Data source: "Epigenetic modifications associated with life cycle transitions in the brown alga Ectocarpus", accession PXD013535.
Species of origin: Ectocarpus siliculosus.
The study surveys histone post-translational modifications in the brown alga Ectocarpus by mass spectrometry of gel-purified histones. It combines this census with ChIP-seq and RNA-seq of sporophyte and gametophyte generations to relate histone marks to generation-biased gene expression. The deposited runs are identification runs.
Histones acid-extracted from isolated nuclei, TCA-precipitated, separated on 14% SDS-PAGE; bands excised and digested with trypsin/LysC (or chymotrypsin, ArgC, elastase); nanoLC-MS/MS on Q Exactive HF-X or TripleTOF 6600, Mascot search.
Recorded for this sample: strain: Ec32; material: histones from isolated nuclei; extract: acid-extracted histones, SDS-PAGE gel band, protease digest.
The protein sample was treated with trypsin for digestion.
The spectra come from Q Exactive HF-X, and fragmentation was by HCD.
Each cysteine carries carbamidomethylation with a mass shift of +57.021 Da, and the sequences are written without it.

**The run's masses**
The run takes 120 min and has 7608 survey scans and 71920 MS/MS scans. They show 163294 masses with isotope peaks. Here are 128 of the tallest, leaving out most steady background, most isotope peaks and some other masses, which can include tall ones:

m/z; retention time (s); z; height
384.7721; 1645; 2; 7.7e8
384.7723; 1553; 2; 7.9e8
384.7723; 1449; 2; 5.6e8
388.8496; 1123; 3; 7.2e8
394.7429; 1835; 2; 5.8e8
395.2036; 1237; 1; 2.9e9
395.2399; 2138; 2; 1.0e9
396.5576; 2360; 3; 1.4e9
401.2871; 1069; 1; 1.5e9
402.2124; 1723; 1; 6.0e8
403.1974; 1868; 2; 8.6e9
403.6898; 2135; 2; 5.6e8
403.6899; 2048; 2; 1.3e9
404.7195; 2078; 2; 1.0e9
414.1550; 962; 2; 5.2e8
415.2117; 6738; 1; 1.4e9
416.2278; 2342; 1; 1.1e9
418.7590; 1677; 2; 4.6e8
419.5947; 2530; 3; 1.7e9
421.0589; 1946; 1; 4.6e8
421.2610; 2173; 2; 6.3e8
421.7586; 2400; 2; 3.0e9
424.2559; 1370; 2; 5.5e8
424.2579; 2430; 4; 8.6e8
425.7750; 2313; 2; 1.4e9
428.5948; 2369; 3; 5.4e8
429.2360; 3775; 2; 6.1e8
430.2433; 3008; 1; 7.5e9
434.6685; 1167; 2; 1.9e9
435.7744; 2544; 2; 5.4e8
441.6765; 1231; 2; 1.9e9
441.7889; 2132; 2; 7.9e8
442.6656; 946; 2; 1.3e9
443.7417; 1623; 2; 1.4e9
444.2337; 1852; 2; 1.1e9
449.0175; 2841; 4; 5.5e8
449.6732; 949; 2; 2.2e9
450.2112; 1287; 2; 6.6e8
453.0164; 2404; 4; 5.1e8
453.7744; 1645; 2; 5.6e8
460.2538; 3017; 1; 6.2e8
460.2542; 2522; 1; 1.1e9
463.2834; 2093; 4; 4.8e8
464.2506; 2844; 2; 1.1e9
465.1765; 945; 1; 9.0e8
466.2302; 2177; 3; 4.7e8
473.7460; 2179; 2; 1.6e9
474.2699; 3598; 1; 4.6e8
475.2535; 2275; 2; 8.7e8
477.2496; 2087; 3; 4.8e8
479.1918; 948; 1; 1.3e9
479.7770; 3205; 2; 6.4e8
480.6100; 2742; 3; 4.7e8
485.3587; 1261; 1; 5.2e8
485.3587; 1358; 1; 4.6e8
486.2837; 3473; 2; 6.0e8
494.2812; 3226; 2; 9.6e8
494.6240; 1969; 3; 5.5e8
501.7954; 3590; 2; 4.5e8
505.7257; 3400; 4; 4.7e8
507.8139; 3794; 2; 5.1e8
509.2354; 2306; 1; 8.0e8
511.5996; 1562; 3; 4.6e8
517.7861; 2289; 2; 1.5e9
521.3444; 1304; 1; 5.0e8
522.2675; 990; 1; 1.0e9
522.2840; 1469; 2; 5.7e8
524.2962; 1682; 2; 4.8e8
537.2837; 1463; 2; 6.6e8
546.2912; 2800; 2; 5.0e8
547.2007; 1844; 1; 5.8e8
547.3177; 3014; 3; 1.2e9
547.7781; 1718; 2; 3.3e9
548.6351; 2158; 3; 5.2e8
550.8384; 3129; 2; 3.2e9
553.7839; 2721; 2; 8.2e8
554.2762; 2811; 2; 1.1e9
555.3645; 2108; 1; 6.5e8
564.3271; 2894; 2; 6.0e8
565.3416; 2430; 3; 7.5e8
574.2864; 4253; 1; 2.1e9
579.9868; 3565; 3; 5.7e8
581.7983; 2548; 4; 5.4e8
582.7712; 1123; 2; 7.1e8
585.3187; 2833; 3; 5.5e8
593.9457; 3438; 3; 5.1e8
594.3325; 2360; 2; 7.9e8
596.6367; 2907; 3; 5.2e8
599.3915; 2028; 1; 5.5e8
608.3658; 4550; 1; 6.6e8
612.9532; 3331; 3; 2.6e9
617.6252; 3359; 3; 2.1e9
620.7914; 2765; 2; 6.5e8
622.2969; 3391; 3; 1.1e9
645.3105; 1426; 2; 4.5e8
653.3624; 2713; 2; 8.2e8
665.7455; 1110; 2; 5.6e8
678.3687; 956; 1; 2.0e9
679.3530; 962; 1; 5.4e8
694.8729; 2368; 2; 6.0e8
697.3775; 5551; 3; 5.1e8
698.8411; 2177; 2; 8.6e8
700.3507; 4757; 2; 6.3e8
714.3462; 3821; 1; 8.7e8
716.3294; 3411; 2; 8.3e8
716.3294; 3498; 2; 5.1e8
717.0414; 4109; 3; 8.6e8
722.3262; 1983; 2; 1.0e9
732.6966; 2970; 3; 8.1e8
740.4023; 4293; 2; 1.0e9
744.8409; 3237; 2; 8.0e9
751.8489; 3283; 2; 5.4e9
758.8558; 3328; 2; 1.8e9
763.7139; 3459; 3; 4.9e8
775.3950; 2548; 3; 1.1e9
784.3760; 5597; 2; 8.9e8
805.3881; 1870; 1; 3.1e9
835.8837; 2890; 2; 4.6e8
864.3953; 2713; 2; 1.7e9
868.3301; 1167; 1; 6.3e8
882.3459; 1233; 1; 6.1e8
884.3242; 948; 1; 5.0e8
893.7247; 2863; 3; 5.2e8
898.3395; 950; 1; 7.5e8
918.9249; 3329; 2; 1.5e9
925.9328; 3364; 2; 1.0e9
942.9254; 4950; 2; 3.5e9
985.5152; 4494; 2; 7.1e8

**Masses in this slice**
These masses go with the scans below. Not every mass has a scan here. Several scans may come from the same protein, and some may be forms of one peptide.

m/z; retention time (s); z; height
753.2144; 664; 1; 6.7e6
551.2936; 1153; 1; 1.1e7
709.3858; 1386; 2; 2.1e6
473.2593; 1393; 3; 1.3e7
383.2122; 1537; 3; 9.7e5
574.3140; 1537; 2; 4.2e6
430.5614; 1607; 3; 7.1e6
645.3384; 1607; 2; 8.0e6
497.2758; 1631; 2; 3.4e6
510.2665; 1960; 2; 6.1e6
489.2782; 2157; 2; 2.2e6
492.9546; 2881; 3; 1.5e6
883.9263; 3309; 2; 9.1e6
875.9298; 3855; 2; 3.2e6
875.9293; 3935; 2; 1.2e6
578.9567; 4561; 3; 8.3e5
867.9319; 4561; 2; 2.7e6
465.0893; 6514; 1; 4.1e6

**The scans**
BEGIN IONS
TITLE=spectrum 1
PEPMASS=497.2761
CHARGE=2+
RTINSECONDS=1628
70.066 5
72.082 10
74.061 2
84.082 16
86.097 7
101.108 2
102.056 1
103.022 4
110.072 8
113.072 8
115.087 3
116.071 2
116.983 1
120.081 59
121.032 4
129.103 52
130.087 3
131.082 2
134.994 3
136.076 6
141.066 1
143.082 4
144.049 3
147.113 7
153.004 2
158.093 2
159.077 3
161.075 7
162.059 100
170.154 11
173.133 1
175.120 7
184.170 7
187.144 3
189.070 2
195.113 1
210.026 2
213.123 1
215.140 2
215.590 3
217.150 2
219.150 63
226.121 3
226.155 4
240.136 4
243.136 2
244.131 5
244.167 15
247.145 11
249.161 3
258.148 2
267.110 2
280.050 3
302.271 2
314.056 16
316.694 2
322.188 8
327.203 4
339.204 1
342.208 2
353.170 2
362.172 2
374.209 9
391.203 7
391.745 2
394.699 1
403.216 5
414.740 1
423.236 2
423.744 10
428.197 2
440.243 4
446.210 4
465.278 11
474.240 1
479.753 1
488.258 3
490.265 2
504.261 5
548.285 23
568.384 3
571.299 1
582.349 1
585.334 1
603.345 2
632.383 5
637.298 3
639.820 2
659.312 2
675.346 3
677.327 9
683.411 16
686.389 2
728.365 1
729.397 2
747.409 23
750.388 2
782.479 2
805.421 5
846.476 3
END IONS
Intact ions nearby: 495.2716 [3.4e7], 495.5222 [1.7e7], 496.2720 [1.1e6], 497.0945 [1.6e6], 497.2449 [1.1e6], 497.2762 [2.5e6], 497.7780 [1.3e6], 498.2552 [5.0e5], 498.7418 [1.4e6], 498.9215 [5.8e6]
Interpretation: FVDKIM[+15.9949]PK 99%
Labelled peaks: 70.066 -> P immonium, 72.082 -> V immonium, 84.082 -> K-NH3 immonium, 86.097 -> L/I immonium, 101.108 -> K immonium, 120.081 -> F immonium, 129.103 -> y1-H2O, 130.087 -> y1-NH3, 147.113 -> y1, 219.150 -> a2, 226.155 -> y2-H2O, 244.131 -> y4-NH3++, 244.167 -> y2, 247.145 -> b2, 316.694 -> y5++, 327.203 -> y3-CH4SO, 342.208 -> y6-CH4SO++, 362.172 -> b3, 374.209 -> y6++, 391.203 -> y3, 391.745 -> y7-CH4SO++, 414.740 -> y7-H2O++, 423.744 -> y7++, 465.278 -> parent-CH4SO++, 490.265 -> b4, 568.384 -> y5-CH4SO, 585.334 -> b5-H2O, 603.345 -> b5, 632.383 -> y5, 683.411 -> y6-CH4SO, 686.389 -> b6-CH4SO, 729.397 -> y6-H2O, 747.409 -> y6, 750.388 -> b6, 782.479 -> y7-CH4SO, 846.476 -> y7
Probably mixed in: GMKEPEFR (2+), giving 175.120 -> y1, 189.070 -> b2, 322.188 -> y2, 446.210 -> b4, 548.285 -> y4, 677.327 -> y5, 805.421 -> y6

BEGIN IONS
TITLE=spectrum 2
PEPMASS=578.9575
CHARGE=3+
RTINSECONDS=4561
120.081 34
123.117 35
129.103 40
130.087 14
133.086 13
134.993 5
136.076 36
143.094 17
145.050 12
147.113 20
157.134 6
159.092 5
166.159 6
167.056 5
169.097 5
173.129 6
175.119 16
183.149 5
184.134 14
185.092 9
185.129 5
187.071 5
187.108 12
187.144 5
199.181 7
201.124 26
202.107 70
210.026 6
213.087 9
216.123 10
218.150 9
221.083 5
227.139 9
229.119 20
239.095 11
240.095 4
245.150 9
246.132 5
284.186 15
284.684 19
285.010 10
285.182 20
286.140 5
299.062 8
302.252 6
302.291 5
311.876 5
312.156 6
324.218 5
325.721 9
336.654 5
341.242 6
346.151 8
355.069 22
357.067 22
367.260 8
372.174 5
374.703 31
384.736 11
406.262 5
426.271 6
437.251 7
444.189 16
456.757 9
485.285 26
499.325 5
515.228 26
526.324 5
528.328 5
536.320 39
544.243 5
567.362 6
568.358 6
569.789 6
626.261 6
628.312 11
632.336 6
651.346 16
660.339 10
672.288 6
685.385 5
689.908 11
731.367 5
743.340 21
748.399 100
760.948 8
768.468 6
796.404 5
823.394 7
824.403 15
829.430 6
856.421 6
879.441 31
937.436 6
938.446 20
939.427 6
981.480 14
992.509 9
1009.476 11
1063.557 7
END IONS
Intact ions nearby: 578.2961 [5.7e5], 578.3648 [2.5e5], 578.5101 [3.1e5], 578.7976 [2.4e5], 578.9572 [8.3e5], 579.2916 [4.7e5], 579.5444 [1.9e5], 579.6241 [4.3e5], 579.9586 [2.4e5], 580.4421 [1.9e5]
Interpretation: VEPSMQAIMPDVYVR 99%
Labelled peaks: 136.076 -> Y immonium, 175.119 -> y1, 201.124 -> a2, 229.119 -> b2, 312.156 -> internal PDV, 374.703 -> y6++, 437.251 -> y3, 444.189 -> internal PSMQ, 515.228 -> internal PSMQA, 536.320 -> y4, 544.243 -> b5, 628.312 -> internal PSMQAI, 651.346 -> y5, 731.367 -> y6-NH3, 743.340 -> b7, 748.399 -> y6, 856.421 -> b8, 879.441 -> y7, 1063.557 -> y9

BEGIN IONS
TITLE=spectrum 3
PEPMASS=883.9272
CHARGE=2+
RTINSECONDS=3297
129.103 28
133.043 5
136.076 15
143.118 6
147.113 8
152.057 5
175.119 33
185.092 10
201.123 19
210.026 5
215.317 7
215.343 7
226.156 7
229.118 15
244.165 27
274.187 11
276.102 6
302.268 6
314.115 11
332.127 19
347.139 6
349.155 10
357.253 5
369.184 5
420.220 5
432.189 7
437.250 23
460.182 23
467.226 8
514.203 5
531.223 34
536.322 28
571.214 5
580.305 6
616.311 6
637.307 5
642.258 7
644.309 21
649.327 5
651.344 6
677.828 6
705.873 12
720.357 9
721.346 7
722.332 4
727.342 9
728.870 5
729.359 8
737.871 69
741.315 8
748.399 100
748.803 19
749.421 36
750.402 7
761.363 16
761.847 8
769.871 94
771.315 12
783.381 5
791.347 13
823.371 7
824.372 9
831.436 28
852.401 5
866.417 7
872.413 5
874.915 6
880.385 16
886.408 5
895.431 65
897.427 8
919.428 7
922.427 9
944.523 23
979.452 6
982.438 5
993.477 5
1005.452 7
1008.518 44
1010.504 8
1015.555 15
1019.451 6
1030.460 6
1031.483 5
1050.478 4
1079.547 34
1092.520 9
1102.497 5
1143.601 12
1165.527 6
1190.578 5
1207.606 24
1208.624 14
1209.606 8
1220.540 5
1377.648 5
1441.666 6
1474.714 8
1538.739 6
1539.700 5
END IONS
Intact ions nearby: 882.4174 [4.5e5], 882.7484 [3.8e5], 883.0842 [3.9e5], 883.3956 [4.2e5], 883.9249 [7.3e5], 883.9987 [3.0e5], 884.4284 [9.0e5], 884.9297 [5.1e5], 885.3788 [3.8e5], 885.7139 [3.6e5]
Relative to scan 2, this peptide measures about 31.99 Da heavier. Shared peaks include scan 2's b2, y1, y3, y4, y5 and y6.
Interpretation: VEPSM[+15.9949]QAIM[+15.9949]PDVYVR 99%
Labelled peaks: 136.076 -> Y immonium, 175.119 -> y1, 185.092 -> internal PS, 201.123 -> a2, 229.118 -> b2, 274.187 -> y2, 276.102 -> internal M[+15.9949]Q, 314.115 -> internal PSM[+15.9949]-H2O, 332.127 -> internal PSM[+15.9949], 347.139 -> internal M[+15.9949]QA, 420.220 -> y3-NH3, 437.250 -> y3, 460.182 -> internal PSM[+15.9949]Q, 531.223 -> internal PSM[+15.9949]QA, 536.322 -> y4, 644.309 -> internal PSM[+15.9949]QAI, 651.344 -> y5, 677.828 -> y11++, 721.346 -> y12++, 737.871 -> y13-CH4SO++, 741.315 -> b7-H2O, 748.399 -> y6, 761.363 -> y13-NH3++, 769.871 -> y13++, 831.436 -> y7-CH4SO, 872.413 -> b8, 874.915 -> parent-H2O++, 895.431 -> y7, 944.523 -> y8-CH4SO, 1008.518 -> y8, 1015.555 -> y9-CH4SO, 1019.451 -> b9, 1079.547 -> y9, 1190.578 -> y10-NH3, 1207.606 -> y10, 1441.666 -> y12, 1538.739 -> y13

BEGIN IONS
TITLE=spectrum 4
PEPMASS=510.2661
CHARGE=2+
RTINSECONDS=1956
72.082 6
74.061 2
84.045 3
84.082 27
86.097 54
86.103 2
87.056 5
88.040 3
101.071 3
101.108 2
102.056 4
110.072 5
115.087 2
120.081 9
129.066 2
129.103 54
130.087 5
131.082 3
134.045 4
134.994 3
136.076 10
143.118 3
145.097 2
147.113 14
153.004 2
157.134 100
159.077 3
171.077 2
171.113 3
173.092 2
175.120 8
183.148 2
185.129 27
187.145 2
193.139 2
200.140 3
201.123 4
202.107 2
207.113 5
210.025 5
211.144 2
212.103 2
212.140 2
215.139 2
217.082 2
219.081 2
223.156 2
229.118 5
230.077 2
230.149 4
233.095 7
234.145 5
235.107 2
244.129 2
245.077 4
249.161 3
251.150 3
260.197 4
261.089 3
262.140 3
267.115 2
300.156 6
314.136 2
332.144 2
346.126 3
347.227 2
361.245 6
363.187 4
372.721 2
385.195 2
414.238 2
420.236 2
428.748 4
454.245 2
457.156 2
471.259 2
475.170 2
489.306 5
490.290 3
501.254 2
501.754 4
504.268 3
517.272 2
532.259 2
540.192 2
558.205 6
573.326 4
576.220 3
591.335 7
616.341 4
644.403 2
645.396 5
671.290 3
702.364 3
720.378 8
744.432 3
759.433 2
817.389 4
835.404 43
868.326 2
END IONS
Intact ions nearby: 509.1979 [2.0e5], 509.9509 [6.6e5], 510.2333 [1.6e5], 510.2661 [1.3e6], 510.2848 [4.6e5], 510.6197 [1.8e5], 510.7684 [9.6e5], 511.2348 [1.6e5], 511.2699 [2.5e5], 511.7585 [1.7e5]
Interpretation: ALDETETIK 99%
Labelled peaks: 74.061 -> T immonium, 84.045 -> E-H2O immonium, 84.082 -> K-NH3 immonium, 86.097 -> L/I immonium, 88.040 -> D immonium, 101.108 -> K immonium, 102.056 -> E immonium, 129.103 -> y1-H2O, 130.087 -> y1-NH3, 147.113 -> y1, 157.134 -> a2, 185.129 -> b2, 187.145 -> internal TI-CO, 201.123 -> internal LD-CO, 215.139 -> internal TI, 217.082 -> internal DE-CO, 229.118 -> internal LD, 245.077 -> internal DE, 260.197 -> y2, 300.156 -> b3, 314.136 -> internal TET-H2O, 332.144 -> internal TET, 346.126 -> internal DET, 361.245 -> y3, 475.170 -> internal DETE, 490.290 -> y4, 501.754 -> parent-NH3++, 573.326 -> y5-H2O, 591.335 -> y5, 702.364 -> y6-H2O, 720.378 -> y6, 817.389 -> y7-H2O, 835.404 -> y7

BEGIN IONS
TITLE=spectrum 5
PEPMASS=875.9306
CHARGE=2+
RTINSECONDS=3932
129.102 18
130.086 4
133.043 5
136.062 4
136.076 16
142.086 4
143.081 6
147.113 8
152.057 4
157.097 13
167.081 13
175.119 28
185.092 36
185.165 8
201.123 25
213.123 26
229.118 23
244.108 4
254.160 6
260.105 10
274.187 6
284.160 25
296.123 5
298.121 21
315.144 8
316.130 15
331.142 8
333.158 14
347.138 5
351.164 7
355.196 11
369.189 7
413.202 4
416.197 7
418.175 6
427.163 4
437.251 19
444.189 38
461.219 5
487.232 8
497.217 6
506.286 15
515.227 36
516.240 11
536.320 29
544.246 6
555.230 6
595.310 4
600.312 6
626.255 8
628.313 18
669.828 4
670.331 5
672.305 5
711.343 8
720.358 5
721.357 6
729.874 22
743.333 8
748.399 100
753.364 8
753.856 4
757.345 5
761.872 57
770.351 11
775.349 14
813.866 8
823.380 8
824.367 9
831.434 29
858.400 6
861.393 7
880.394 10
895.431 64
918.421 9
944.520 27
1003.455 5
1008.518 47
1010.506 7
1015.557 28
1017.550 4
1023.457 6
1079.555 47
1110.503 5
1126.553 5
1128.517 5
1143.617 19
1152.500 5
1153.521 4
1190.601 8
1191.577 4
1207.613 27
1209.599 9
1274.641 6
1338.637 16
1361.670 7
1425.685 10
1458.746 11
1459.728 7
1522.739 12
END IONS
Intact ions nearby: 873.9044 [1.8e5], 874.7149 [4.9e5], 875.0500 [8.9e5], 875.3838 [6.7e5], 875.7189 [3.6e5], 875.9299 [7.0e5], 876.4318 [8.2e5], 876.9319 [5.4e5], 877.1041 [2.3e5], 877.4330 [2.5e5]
Relative to scan 3, the neutral mass is about 15.99 Da lighter. Recurring here: scan 3's y2, y3, y4, y6, y7, y8, y9 and y10. Moved by the same mass, divided by the ion's charge: that scan's b9 to 1003.455, y11++ to 669.828, y12 to 1425.685, y13 to 1522.739, y13++ to 761.872.
Interpretation: VEPSMQAIM[+15.9949]PDVYVR 99%
Labelled peaks: 136.076 -> Y immonium, 157.097 -> internal PS-CO, 167.081 -> internal PS-H2O, 175.119 -> y1, 185.092 -> internal PS, 201.123 -> a2, 229.118 -> b2, 260.105 -> internal MQ, 274.187 -> y2, 298.121 -> internal PSM-H2O, 316.130 -> internal PSM, 331.142 -> internal MQA, 347.138 -> internal SMQ, 413.202 -> b4, 418.175 -> internal SMQA, 437.251 -> y3, 444.189 -> internal PSMQ, 515.227 -> internal PSMQA, 536.320 -> y4, 544.246 -> b5, 595.310 -> y10-H2O++, 628.313 -> internal PSMQAI, 669.828 -> y11++, 670.331 -> y11++ iso1, 672.305 -> b6, 729.874 -> y13-CH4SO++, 743.333 -> b7, 748.399 -> y6, 753.364 -> y13-NH3++, 761.872 -> y13++, 831.434 -> y7-CH4SO, 895.431 -> y7, 944.520 -> y8-CH4SO, 1003.455 -> b9, 1008.518 -> y8, 1015.557 -> y9-CH4SO, 1079.555 -> y9, 1143.617 -> y10-CH4SO, 1207.613 -> y10, 1425.685 -> y12, 1458.746 -> y13-CH4SO, 1522.739 -> y13

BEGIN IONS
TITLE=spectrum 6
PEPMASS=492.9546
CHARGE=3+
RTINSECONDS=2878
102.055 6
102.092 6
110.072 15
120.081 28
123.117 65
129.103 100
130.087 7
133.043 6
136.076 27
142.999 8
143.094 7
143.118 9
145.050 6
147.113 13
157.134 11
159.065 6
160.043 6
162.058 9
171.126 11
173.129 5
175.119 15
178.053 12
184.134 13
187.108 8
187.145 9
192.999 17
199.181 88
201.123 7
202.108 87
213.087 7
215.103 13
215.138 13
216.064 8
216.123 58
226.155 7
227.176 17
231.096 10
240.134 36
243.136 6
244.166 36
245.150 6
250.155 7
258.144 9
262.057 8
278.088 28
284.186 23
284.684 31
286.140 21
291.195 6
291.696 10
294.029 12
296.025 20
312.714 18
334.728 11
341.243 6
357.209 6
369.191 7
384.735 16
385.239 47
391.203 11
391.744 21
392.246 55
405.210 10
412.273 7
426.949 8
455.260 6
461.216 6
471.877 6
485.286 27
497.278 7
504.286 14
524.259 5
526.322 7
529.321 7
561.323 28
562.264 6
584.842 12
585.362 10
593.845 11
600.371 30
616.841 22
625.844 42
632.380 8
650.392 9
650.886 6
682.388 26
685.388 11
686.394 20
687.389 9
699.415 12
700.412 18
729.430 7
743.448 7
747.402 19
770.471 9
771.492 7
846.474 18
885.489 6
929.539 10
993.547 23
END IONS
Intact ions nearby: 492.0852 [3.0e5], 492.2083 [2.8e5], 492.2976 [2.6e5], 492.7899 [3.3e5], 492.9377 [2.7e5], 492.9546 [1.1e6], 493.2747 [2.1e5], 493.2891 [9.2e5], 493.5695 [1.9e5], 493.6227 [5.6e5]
Relative to scan 1, this peptide measures about 483.30 Da heavier. Recurring here: that scan's y1, y2, y3, y5, y6 and y7.
Interpretation: LIEKFVDKIM[+15.9949]PK 99%
Labelled peaks: 102.055 -> E immonium, 120.081 -> F immonium, 129.103 -> y1-H2O, 130.087 -> y1-NH3, 147.113 -> y1, 199.181 -> a2, 226.155 -> y2-H2O, 227.176 -> b2, 244.166 -> y2, 391.203 -> y3, 455.260 -> y11+++, 497.278 -> y8++, 504.286 -> y4, 529.321 -> y9-CH4SO++, 561.323 -> y9++, 593.845 -> y10-CH4SO++, 616.841 -> y10-H2O++, 625.844 -> y10++, 632.380 -> y5, 650.392 -> y11-CH4SO++, 682.388 -> y11++, 747.402 -> y6, 846.474 -> y7, 993.547 -> y8

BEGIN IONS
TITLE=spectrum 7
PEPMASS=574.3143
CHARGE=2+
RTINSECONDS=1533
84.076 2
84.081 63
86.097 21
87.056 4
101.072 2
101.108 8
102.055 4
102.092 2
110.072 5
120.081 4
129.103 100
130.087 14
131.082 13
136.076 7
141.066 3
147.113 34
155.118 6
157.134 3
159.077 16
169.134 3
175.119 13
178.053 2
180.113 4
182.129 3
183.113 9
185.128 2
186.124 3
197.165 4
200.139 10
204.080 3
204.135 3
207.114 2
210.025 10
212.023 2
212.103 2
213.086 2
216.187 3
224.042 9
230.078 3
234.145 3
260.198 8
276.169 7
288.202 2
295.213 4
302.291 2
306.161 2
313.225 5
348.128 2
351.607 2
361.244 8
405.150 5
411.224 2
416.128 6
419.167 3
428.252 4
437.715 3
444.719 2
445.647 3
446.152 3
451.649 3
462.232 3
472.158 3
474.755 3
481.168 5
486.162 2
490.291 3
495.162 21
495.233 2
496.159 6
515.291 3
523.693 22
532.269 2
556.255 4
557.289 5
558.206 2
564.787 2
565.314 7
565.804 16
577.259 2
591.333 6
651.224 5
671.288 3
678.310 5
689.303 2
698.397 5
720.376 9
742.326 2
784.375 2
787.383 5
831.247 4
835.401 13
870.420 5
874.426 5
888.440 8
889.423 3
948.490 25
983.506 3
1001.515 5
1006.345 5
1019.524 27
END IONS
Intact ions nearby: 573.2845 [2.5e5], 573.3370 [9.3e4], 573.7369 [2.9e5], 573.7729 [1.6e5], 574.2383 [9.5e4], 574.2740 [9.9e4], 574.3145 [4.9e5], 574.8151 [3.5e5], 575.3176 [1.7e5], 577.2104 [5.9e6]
Relative to scan 4, this peptide measures about 128.10 Da heavier. Shared peaks include that scan's y1, y2, y3, y4, y5, y6 and y7. Shifted by that mass: that scan's b2 to 313.225 (b3 here), b3 to 428.252 (b4 here).
Interpretation: KALDETETIK 99%
Labelled peaks: 84.081 -> K-NH3 immonium, 86.097 -> L/I immonium, 101.108 -> a1, 102.055 -> E immonium, 129.103 -> y1-H2O, 130.087 -> y1-NH3, 147.113 -> y1, 182.129 -> b2-H2O, 183.113 -> b2-NH3, 200.139 -> b2, 260.198 -> y2, 295.213 -> b3-H2O, 313.225 -> b3, 361.244 -> y3, 411.224 -> b4-NH3, 428.252 -> b4, 444.719 -> b8++, 474.755 -> y8++, 490.291 -> y4, 557.289 -> b5, 565.314 -> parent-H2O++, 565.804 -> parent-NH3++, 591.333 -> y5, 720.376 -> y6, 787.383 -> b7, 835.401 -> y7, 870.420 -> b8-H2O, 888.440 -> b8, 948.490 -> y8, 983.506 -> b9-H2O, 1001.515 -> b9, 1019.524 -> y9

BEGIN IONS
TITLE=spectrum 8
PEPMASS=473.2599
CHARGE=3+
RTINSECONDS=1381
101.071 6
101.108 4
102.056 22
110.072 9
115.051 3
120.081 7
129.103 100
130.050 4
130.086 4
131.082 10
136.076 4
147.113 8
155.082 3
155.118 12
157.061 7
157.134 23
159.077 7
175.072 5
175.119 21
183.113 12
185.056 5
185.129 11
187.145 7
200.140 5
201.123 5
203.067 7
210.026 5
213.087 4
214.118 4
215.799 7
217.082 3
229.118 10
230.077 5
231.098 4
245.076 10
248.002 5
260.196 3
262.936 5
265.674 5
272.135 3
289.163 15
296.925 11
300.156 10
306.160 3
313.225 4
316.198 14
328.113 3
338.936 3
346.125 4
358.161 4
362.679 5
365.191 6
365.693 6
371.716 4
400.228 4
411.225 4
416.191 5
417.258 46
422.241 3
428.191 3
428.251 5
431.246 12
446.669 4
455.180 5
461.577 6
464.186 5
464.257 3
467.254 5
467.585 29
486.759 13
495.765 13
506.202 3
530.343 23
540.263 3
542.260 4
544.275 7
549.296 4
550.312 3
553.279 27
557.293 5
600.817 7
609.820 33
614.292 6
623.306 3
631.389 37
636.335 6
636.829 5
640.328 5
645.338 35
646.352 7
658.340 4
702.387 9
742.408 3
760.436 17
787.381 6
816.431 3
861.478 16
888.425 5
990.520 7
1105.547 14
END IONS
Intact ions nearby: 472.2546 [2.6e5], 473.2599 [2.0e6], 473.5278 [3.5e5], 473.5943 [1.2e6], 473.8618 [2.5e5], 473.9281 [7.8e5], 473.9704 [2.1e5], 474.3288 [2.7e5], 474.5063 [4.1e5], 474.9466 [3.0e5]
Against scan 7, this peptide measures about 270.14 Da heavier. Recurring here: that scan's b2, b3, b4, b5, b7 and b8. Shifted by that mass: scan 7's y1 to 417.258 (y3 here), y2 to 530.343 (y4 here), y3 to 631.389 (y5 here), y4 to 760.436 (y6 here), y5 to 861.478 (y7 here).
Interpretation: KALDETETIKNR 99%
Labelled peaks: 101.108 -> a1, 102.056 -> E immonium, 157.134 -> internal AL-CO, 175.119 -> y1, 183.113 -> b2-NH3, 185.129 -> internal AL, 200.140 -> b2, 201.123 -> internal LD-CO, 213.087 -> internal ET-H2O, 217.082 -> internal DE-CO, 229.118 -> internal LD, 231.098 -> internal ET, 245.076 -> internal DE, 265.674 -> y4++, 272.135 -> y2-NH3, 289.163 -> y2, 300.156 -> internal ALD, 313.225 -> b3, 316.198 -> y5++, 328.113 -> internal DET-H2O, 346.125 -> internal DET, 358.161 -> internal LDE, 371.716 -> y6-H2O++, 400.228 -> y3-NH3, 411.225 -> b4-NH3, 417.258 -> y3, 422.241 -> y7-H2O++, 428.251 -> b4, 431.246 -> y7++, 467.254 -> parent-H2O+++, 467.585 -> parent-NH3+++, 486.759 -> y8-H2O++, 495.765 -> y8++, 530.343 -> y4, 540.263 -> b5-NH3, 544.275 -> y9-H2O++, 553.279 -> y9++, 557.293 -> b5, 600.817 -> y10-H2O++, 609.820 -> y10++, 631.389 -> y5, 636.335 -> y11-H2O++, 636.829 -> y11-NH3++, 640.328 -> b6-H2O, 645.338 -> y11++, 658.340 -> b6, 760.436 -> y6, 787.381 -> b7, 861.478 -> y7, 888.425 -> b8, 990.520 -> y8, 1105.547 -> y9

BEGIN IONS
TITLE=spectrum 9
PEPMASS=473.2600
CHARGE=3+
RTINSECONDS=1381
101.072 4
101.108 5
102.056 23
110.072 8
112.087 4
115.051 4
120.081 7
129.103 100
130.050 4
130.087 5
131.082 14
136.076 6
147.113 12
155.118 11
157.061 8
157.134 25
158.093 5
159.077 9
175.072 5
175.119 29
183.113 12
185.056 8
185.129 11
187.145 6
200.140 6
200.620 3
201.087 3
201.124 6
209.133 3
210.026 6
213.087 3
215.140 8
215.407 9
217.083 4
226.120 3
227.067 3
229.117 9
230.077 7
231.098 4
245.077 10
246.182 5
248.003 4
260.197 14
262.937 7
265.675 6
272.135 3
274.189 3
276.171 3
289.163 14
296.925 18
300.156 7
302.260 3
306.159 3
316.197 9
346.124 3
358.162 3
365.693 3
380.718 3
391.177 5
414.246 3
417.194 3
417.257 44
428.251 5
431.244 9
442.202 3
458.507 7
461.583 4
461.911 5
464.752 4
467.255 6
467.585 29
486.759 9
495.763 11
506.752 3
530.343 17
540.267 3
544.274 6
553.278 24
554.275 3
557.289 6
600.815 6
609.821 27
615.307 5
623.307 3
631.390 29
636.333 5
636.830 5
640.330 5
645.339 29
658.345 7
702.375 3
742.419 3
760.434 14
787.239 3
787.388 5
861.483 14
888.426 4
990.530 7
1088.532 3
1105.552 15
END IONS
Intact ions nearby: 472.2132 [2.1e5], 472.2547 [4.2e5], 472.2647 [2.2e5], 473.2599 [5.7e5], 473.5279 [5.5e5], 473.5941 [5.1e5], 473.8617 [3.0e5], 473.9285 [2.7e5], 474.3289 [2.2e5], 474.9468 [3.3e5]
Same precursor as scan 8 and at about the same time. Recurring here: scan 8's y7, y7++, y8, y8++, y9, y9++, y10++ and y11++.
Interpretation: KALDETETIKNR 99%
Labelled peaks: 101.108 -> a1, 102.056 -> E immonium, 112.087 -> R-NH3 immonium, 157.134 -> internal AL-CO, 158.093 -> y1-NH3, 175.119 -> y1, 183.113 -> b2-NH3, 185.129 -> internal AL, 187.145 -> internal TI-CO, 200.140 -> b2, 200.620 -> y3-NH3++, 201.124 -> internal LD-CO, 209.133 -> y3++, 213.087 -> internal ET-H2O, 215.140 -> internal TI, 217.083 -> internal DE-CO, 227.067 -> internal DE-H2O, 229.117 -> internal LD, 231.098 -> internal ET, 245.077 -> internal DE, 265.675 -> y4++, 272.135 -> y2-NH3, 289.163 -> y2, 300.156 -> internal ALD, 316.197 -> y5++, 346.124 -> internal DET, 358.162 -> internal LDE, 380.718 -> y6++, 417.257 -> y3, 428.251 -> b4, 431.244 -> y7++, 467.255 -> parent-H2O+++, 467.585 -> parent-NH3+++, 486.759 -> y8-H2O++, 495.763 -> y8++, 530.343 -> y4, 540.267 -> b5-NH3, 544.274 -> y9-H2O++, 553.278 -> y9++, 557.289 -> b5, 600.815 -> y10-H2O++, 609.821 -> y10++, 631.390 -> y5, 636.333 -> y11-H2O++, 636.830 -> y11-NH3++, 640.330 -> b6-H2O, 645.339 -> y11++, 658.345 -> b6, 742.419 -> y6-H2O, 760.434 -> y6, 787.388 -> b7, 861.483 -> y7, 888.426 -> b8, 990.530 -> y8, 1088.532 -> y9-NH3, 1105.552 -> y9

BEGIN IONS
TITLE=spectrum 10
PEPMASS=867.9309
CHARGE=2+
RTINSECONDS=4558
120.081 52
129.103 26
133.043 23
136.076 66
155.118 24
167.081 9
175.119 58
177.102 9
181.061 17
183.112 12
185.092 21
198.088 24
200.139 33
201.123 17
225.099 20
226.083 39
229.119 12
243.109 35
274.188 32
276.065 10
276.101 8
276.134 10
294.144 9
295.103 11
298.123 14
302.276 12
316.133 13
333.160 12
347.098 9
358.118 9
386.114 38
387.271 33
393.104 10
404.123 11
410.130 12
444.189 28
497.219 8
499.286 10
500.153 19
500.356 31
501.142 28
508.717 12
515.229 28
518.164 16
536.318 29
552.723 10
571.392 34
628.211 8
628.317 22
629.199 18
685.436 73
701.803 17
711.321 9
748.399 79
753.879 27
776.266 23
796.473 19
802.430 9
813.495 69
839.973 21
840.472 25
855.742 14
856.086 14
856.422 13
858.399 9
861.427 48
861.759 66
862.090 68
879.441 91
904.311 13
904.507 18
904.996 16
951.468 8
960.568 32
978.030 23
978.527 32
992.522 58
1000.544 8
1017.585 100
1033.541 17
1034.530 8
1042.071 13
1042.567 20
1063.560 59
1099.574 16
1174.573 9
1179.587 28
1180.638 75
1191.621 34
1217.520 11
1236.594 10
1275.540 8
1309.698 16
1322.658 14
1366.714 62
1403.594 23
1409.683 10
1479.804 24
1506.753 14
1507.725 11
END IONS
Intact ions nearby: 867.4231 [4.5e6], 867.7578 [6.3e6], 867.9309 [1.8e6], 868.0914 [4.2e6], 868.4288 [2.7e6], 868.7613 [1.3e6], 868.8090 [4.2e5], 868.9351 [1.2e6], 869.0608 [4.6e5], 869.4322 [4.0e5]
Same neutral mass as scan 2, at another charge and at about the same time. The peaks in common include scan 2's b2, b8, y1, y4, y6, y7 and y9.
Interpretation: VEPSMQAIMPDVYVR 99%
Labelled peaks: 136.076 -> Y immonium, 175.119 -> y1, 201.123 -> a2, 229.119 -> b2, 274.188 -> y2, 298.123 -> internal PSM-H2O, 316.133 -> internal PSM, 444.189 -> internal PSMQ, 515.229 -> internal PSMQA, 536.318 -> y4, 628.317 -> internal PSMQAI, 748.399 -> y6, 753.879 -> y13++, 856.422 -> b8, 861.427 -> y7-H2O, 879.441 -> y7, 992.522 -> y8, 1063.560 -> y9, 1191.621 -> y10, 1322.658 -> y11, 1409.683 -> y12, 1506.753 -> y13

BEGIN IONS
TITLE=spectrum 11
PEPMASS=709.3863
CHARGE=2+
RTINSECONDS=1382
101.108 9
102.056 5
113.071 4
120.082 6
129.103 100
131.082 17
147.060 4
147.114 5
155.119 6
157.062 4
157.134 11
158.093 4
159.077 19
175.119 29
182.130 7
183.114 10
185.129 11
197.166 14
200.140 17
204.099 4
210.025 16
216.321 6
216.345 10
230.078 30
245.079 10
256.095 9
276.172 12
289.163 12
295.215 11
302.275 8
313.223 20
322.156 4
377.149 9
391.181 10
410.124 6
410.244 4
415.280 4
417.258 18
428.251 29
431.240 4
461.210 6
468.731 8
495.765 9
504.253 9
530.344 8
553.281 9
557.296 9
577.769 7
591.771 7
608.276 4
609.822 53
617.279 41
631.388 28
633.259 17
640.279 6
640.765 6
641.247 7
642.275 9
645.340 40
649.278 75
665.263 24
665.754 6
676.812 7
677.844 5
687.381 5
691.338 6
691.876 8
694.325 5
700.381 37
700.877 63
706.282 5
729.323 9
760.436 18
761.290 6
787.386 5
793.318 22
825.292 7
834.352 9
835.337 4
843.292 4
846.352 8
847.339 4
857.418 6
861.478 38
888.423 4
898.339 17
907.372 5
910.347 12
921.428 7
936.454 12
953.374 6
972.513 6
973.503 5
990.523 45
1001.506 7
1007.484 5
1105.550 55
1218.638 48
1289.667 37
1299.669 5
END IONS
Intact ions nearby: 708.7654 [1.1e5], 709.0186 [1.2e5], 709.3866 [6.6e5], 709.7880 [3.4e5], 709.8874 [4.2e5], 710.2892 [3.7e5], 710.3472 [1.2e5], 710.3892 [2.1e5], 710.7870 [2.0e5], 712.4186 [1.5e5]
The same neutral mass as scan 9, in a different charge state and at about the same time. The peaks in common include that scan's y7, y7++, y8, y8++, y9, y9++, y10++ and y11++.
Interpretation: KALDETETIKNR 99%
Labelled peaks: 101.108 -> a1, 102.056 -> E immonium, 157.134 -> internal AL-CO, 158.093 -> y1-NH3, 175.119 -> y1, 182.130 -> b2-H2O, 183.114 -> b2-NH3, 185.129 -> internal AL, 200.140 -> b2, 245.079 -> internal DE, 289.163 -> y2, 295.215 -> b3-H2O, 313.223 -> b3, 410.244 -> b4-H2O, 417.258 -> y3, 428.251 -> b4, 431.240 -> y7++, 495.765 -> y8++, 530.344 -> y4, 553.281 -> y9++, 557.296 -> b5, 609.822 -> y10++, 631.388 -> y5, 645.340 -> y11++, 700.381 -> parent-H2O++, 700.877 -> parent-NH3++, 760.436 -> y6, 787.386 -> b7, 861.478 -> y7, 888.423 -> b8, 972.513 -> y8-H2O, 973.503 -> y8-NH3, 990.523 -> y8, 1001.506 -> b9, 1105.550 -> y9, 1218.638 -> y10, 1289.667 -> y11

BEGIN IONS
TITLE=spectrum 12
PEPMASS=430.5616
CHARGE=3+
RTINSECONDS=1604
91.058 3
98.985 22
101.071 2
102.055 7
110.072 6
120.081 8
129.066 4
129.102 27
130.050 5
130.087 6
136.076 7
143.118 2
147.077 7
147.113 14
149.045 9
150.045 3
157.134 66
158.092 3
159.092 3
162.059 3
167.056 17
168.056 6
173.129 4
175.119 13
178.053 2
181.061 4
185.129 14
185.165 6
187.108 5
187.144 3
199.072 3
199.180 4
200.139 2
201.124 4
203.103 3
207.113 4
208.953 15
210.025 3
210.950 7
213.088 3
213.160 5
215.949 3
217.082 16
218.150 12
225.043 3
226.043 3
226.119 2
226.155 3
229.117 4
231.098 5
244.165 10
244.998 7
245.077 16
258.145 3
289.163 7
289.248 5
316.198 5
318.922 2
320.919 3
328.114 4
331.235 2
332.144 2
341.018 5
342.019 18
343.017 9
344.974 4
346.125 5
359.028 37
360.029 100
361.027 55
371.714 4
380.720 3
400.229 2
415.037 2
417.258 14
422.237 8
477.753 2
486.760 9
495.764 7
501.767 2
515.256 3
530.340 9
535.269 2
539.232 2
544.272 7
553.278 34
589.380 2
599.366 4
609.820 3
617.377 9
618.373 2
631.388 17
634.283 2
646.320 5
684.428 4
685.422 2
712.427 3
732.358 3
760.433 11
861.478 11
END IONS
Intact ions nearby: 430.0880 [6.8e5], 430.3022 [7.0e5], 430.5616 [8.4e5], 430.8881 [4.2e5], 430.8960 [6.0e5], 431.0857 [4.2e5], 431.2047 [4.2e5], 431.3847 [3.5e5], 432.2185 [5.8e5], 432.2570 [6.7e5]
Against scan 8, this peptide measures about 128.09 Da lighter. The peaks in common include that scan's y4, y5, y5++, y6, y7, y8++, y9++ and y10++. Moved by the same mass: that scan's b3 to 185.129 (b2 here).
Interpretation: ALDETETIKNR 99%
Labelled peaks: 102.055 -> E immonium, 157.134 -> a2, 158.092 -> y1-NH3, 175.119 -> y1, 185.129 -> b2, 289.163 -> y2, 316.198 -> y5++, 328.114 -> internal DET-H2O, 332.144 -> internal TET, 346.125 -> internal DET, 371.714 -> y6-H2O++, 380.720 -> y6++, 400.229 -> y3-NH3, 417.258 -> y3, 422.237 -> y7-H2O++, 486.760 -> y8-H2O++, 495.764 -> y8++, 530.340 -> y4, 544.272 -> y9-H2O++, 553.278 -> y9++, 609.820 -> y10++, 631.388 -> y5, 760.433 -> y6, 861.478 -> y7

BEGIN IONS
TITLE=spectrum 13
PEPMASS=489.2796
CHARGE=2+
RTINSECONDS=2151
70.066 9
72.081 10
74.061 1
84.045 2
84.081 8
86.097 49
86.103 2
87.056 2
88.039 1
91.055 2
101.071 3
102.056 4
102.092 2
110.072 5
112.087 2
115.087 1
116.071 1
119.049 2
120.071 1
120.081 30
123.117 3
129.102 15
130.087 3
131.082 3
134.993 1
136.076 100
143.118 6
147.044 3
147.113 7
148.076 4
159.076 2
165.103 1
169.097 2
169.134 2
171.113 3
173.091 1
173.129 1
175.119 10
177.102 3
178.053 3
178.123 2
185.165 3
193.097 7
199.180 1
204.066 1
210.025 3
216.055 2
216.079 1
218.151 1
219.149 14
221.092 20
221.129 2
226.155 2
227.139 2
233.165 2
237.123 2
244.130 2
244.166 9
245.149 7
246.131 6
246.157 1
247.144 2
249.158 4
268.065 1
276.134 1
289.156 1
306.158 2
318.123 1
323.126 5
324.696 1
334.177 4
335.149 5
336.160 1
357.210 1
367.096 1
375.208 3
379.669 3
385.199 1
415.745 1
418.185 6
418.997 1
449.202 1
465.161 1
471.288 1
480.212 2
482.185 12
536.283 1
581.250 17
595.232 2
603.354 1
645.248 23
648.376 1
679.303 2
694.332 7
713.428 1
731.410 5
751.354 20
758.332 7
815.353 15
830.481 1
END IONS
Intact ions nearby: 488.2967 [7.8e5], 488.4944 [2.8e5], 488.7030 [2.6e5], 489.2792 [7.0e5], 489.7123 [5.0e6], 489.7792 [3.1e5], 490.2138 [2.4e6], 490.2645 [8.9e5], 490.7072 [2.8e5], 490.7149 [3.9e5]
Compared with scan 1, the neutral mass is about 15.99 Da lighter. Shared peaks include scan 1's b2, b5, y1 and y2. Moved by the same mass, divided by the ion's charge: that scan's y3 to 375.208, y6 to 731.410, y7 to 830.481, y7++ to 415.745.
Interpretation: FVDKIMPK 98%
Labelled peaks: 70.066 -> P immonium, 72.081 -> V immonium, 84.081 -> K-NH3 immonium, 86.097 -> L/I immonium, 88.039 -> D immonium, 120.081 -> F immonium, 129.102 -> y1-H2O, 130.087 -> y1-NH3, 147.113 -> y1, 219.149 -> a2, 226.155 -> y2-H2O, 227.139 -> y2-NH3, 237.123 -> b4-NH3++, 244.166 -> y2, 247.144 -> b2, 334.177 -> a3, 375.208 -> y3, 415.745 -> y7++, 603.354 -> b5, 731.410 -> y6, 830.481 -> y7
Probably mixed in: YGLYM[+15.9949]CR (2+), giving 175.119 -> y1, 221.092 -> b2, 335.149 -> y2, 482.185 -> y3, 645.248 -> y4, 758.332 -> y5, 815.353 -> y6

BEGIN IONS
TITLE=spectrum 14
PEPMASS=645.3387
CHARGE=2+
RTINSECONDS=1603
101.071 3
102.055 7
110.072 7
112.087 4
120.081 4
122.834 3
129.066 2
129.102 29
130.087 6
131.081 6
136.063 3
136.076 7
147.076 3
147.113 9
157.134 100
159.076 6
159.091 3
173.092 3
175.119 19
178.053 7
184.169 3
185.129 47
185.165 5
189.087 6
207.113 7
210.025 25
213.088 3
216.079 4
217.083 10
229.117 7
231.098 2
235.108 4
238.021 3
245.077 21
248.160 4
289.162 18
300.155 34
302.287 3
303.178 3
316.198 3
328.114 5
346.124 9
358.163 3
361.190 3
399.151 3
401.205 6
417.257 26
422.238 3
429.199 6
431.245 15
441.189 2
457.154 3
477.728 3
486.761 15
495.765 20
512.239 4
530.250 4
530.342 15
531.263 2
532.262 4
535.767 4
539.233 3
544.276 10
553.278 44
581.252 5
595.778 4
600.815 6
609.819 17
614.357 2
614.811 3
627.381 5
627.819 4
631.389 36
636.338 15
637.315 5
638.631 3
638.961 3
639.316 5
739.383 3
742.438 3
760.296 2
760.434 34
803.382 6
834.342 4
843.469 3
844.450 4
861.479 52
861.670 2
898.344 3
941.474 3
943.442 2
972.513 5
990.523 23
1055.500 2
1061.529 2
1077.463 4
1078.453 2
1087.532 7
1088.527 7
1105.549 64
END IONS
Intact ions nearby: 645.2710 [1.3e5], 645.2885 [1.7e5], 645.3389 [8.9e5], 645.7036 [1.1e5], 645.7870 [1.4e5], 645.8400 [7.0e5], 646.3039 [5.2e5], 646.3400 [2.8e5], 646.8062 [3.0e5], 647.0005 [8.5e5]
Same neutral mass as scan 12, at another charge and at about the same time. The peaks in common include that scan's y4, y5, y5++, y6, y7, y8++, y9++ and y10++.
Interpretation: ALDETETIKNR 99%
Labelled peaks: 102.055 -> E immonium, 112.087 -> R-NH3 immonium, 157.134 -> a2, 175.119 -> y1, 185.129 -> b2, 213.088 -> internal ET-H2O, 217.083 -> internal DE-CO, 229.117 -> internal LD, 231.098 -> internal ET, 245.077 -> internal DE, 289.162 -> y2, 300.155 -> b3, 316.198 -> y5++, 328.114 -> internal DET-H2O, 346.124 -> internal DET, 358.163 -> internal LDE, 401.205 -> a4, 417.257 -> y3, 422.238 -> y7-H2O++, 429.199 -> b4, 431.245 -> y7++, 486.761 -> y8-H2O++, 495.765 -> y8++, 512.239 -> b5-H2O, 530.250 -> b5, 530.342 -> y4, 544.276 -> y9-H2O++, 553.278 -> y9++, 600.815 -> y10-H2O++, 609.819 -> y10++, 614.357 -> y5-NH3, 631.389 -> y5, 636.338 -> parent-H2O++, 760.434 -> y6, 843.469 -> y7-H2O, 844.450 -> y7-NH3, 861.479 -> y7, 972.513 -> y8-H2O, 990.523 -> y8, 1087.532 -> y9-H2O, 1088.527 -> y9-NH3, 1105.549 -> y9

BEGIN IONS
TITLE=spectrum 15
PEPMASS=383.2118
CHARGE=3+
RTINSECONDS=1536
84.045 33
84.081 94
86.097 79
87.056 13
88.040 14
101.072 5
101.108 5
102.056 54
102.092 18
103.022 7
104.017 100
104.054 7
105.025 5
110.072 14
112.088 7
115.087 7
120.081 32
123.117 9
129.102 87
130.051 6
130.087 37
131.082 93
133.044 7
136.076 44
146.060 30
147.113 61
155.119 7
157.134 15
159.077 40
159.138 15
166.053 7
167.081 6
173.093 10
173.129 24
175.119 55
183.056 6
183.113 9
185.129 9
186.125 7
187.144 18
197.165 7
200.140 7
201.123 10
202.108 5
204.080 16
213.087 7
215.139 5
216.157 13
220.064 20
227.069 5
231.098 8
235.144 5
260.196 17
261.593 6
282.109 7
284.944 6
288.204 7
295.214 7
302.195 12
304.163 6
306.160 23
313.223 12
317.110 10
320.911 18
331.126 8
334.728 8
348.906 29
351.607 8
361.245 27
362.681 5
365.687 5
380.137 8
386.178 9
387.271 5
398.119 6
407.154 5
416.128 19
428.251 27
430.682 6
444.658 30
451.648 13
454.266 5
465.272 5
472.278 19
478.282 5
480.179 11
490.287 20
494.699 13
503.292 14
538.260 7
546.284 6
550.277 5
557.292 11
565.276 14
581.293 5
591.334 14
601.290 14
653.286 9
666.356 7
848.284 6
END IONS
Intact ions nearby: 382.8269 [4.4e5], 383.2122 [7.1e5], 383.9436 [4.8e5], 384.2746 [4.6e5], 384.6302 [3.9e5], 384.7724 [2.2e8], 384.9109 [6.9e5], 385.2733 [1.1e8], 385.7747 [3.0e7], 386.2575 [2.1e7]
The same neutral mass as scan 7, in a different charge state and at about the same time. Shared peaks include scan 7's b3, b4, b5, y1, y2, y3, y4 and y5.
Interpretation: KALDETETIK 99%
Labelled peaks: 84.045 -> E-H2O immonium, 84.081 -> K-NH3 immonium, 86.097 -> L/I immonium, 88.040 -> D immonium, 101.108 -> a1, 102.056 -> E immonium, 129.102 -> y1-H2O, 130.087 -> y1-NH3, 147.113 -> y1, 183.113 -> b2-NH3, 200.140 -> b2, 260.196 -> y2, 295.214 -> b3-H2O, 313.223 -> b3, 361.245 -> y3, 428.251 -> b4, 472.278 -> y4-H2O, 490.287 -> y4, 557.292 -> b5, 591.334 -> y5

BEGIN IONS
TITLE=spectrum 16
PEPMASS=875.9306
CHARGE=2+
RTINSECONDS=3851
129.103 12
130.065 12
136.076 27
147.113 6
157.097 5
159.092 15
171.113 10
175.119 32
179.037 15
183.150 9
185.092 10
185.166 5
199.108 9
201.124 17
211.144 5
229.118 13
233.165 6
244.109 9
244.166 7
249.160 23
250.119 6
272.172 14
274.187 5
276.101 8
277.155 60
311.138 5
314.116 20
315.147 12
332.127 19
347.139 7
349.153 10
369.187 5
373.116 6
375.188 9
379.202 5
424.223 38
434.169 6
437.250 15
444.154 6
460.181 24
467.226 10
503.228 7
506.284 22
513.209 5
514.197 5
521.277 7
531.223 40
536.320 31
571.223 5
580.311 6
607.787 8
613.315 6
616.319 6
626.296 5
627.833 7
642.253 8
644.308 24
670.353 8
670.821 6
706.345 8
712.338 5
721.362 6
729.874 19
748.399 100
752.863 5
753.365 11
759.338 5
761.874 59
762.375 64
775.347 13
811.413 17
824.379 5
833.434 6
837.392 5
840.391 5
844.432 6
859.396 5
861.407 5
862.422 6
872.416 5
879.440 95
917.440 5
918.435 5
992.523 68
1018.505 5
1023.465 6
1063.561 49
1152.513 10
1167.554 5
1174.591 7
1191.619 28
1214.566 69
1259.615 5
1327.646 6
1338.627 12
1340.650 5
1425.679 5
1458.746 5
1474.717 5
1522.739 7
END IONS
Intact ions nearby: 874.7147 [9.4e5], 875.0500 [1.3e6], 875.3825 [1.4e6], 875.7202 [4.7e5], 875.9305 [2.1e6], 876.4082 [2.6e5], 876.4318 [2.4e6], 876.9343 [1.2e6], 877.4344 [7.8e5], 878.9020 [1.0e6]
The same precursor as scan 5. A modification may sit on another residue here, which would move the fragments between the two sites. Shared peaks include scan 5's y1, y2, y3, y4, y6, y12, y13 and y13++.
Interpretation: VEPSM[+15.9949]QAIMPDVYVR 99%
Labelled peaks: 136.076 -> Y immonium, 175.119 -> y1, 201.124 -> a2, 229.118 -> b2, 274.187 -> y2, 314.116 -> internal PSM[+15.9949]-H2O, 332.127 -> internal PSM[+15.9949], 347.139 -> internal M[+15.9949]QA, 434.169 -> internal SM[+15.9949]QA, 437.250 -> y3, 531.223 -> internal PSM[+15.9949]QA, 536.320 -> y4, 644.308 -> internal PSM[+15.9949]QAI, 729.874 -> y13-CH4SO++, 748.399 -> y6, 752.863 -> y13-H2O++, 753.365 -> y13-NH3++, 759.338 -> b7, 761.874 -> y13++, 762.375 -> y13++ iso1, 872.416 -> b8, 879.440 -> y7, 992.523 -> y8, 1063.561 -> y9, 1174.591 -> y10-NH3, 1191.619 -> y10, 1425.679 -> y12, 1458.746 -> y13-CH4SO, 1522.739 -> y13

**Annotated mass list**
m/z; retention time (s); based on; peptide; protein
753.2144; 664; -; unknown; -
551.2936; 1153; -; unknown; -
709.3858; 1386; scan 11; KALDETETIKNR; Uncharacterized protein (D7G7I4)
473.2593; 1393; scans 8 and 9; KALDETETIKNR; Uncharacterized protein (D7G7I4)
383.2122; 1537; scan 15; KALDETETIK; Uncharacterized protein (D7G7I4)
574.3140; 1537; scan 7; KALDETETIK; Uncharacterized protein (D7G7I4)
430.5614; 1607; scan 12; ALDETETIKNR; Uncharacterized protein (D7G7I4)
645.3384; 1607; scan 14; ALDETETIKNR; Uncharacterized protein (D7G7I4)
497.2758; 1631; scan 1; FVDKIM[+15.9949]PK; Uncharacterized protein (D7G7I4)
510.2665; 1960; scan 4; ALDETETIK; Uncharacterized protein (D7G7I4)
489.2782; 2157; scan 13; FVDKIMPK; Uncharacterized protein (D7G7I4)
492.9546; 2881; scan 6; LIEKFVDKIM[+15.9949]PK; Uncharacterized protein (D7G7I4)
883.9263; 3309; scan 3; VEPSM[+15.9949]QAIM[+15.9949]PDVYVR; Uncharacterized protein (D7G7I4)
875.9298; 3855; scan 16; VEPSM[+15.9949]QAIMPDVYVR; Uncharacterized protein (D7G7I4)
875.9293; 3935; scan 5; VEPSMQAIM[+15.9949]PDVYVR; Uncharacterized protein (D7G7I4)
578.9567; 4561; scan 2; VEPSMQAIMPDVYVR; Uncharacterized protein (D7G7I4)
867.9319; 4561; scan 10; VEPSMQAIMPDVYVR; Uncharacterized protein (D7G7I4)
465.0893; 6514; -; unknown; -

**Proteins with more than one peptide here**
- Scans 1, 2, 3, 4, 5, 6, 7, 8, 9, 10, 11, 12, 13, 14, 15 and 16: 7 peptides of Uncharacterized protein (Esi_0083_0067, D7G7I4). These scans cover residues 31-57 and 61-72 of its 168 residues.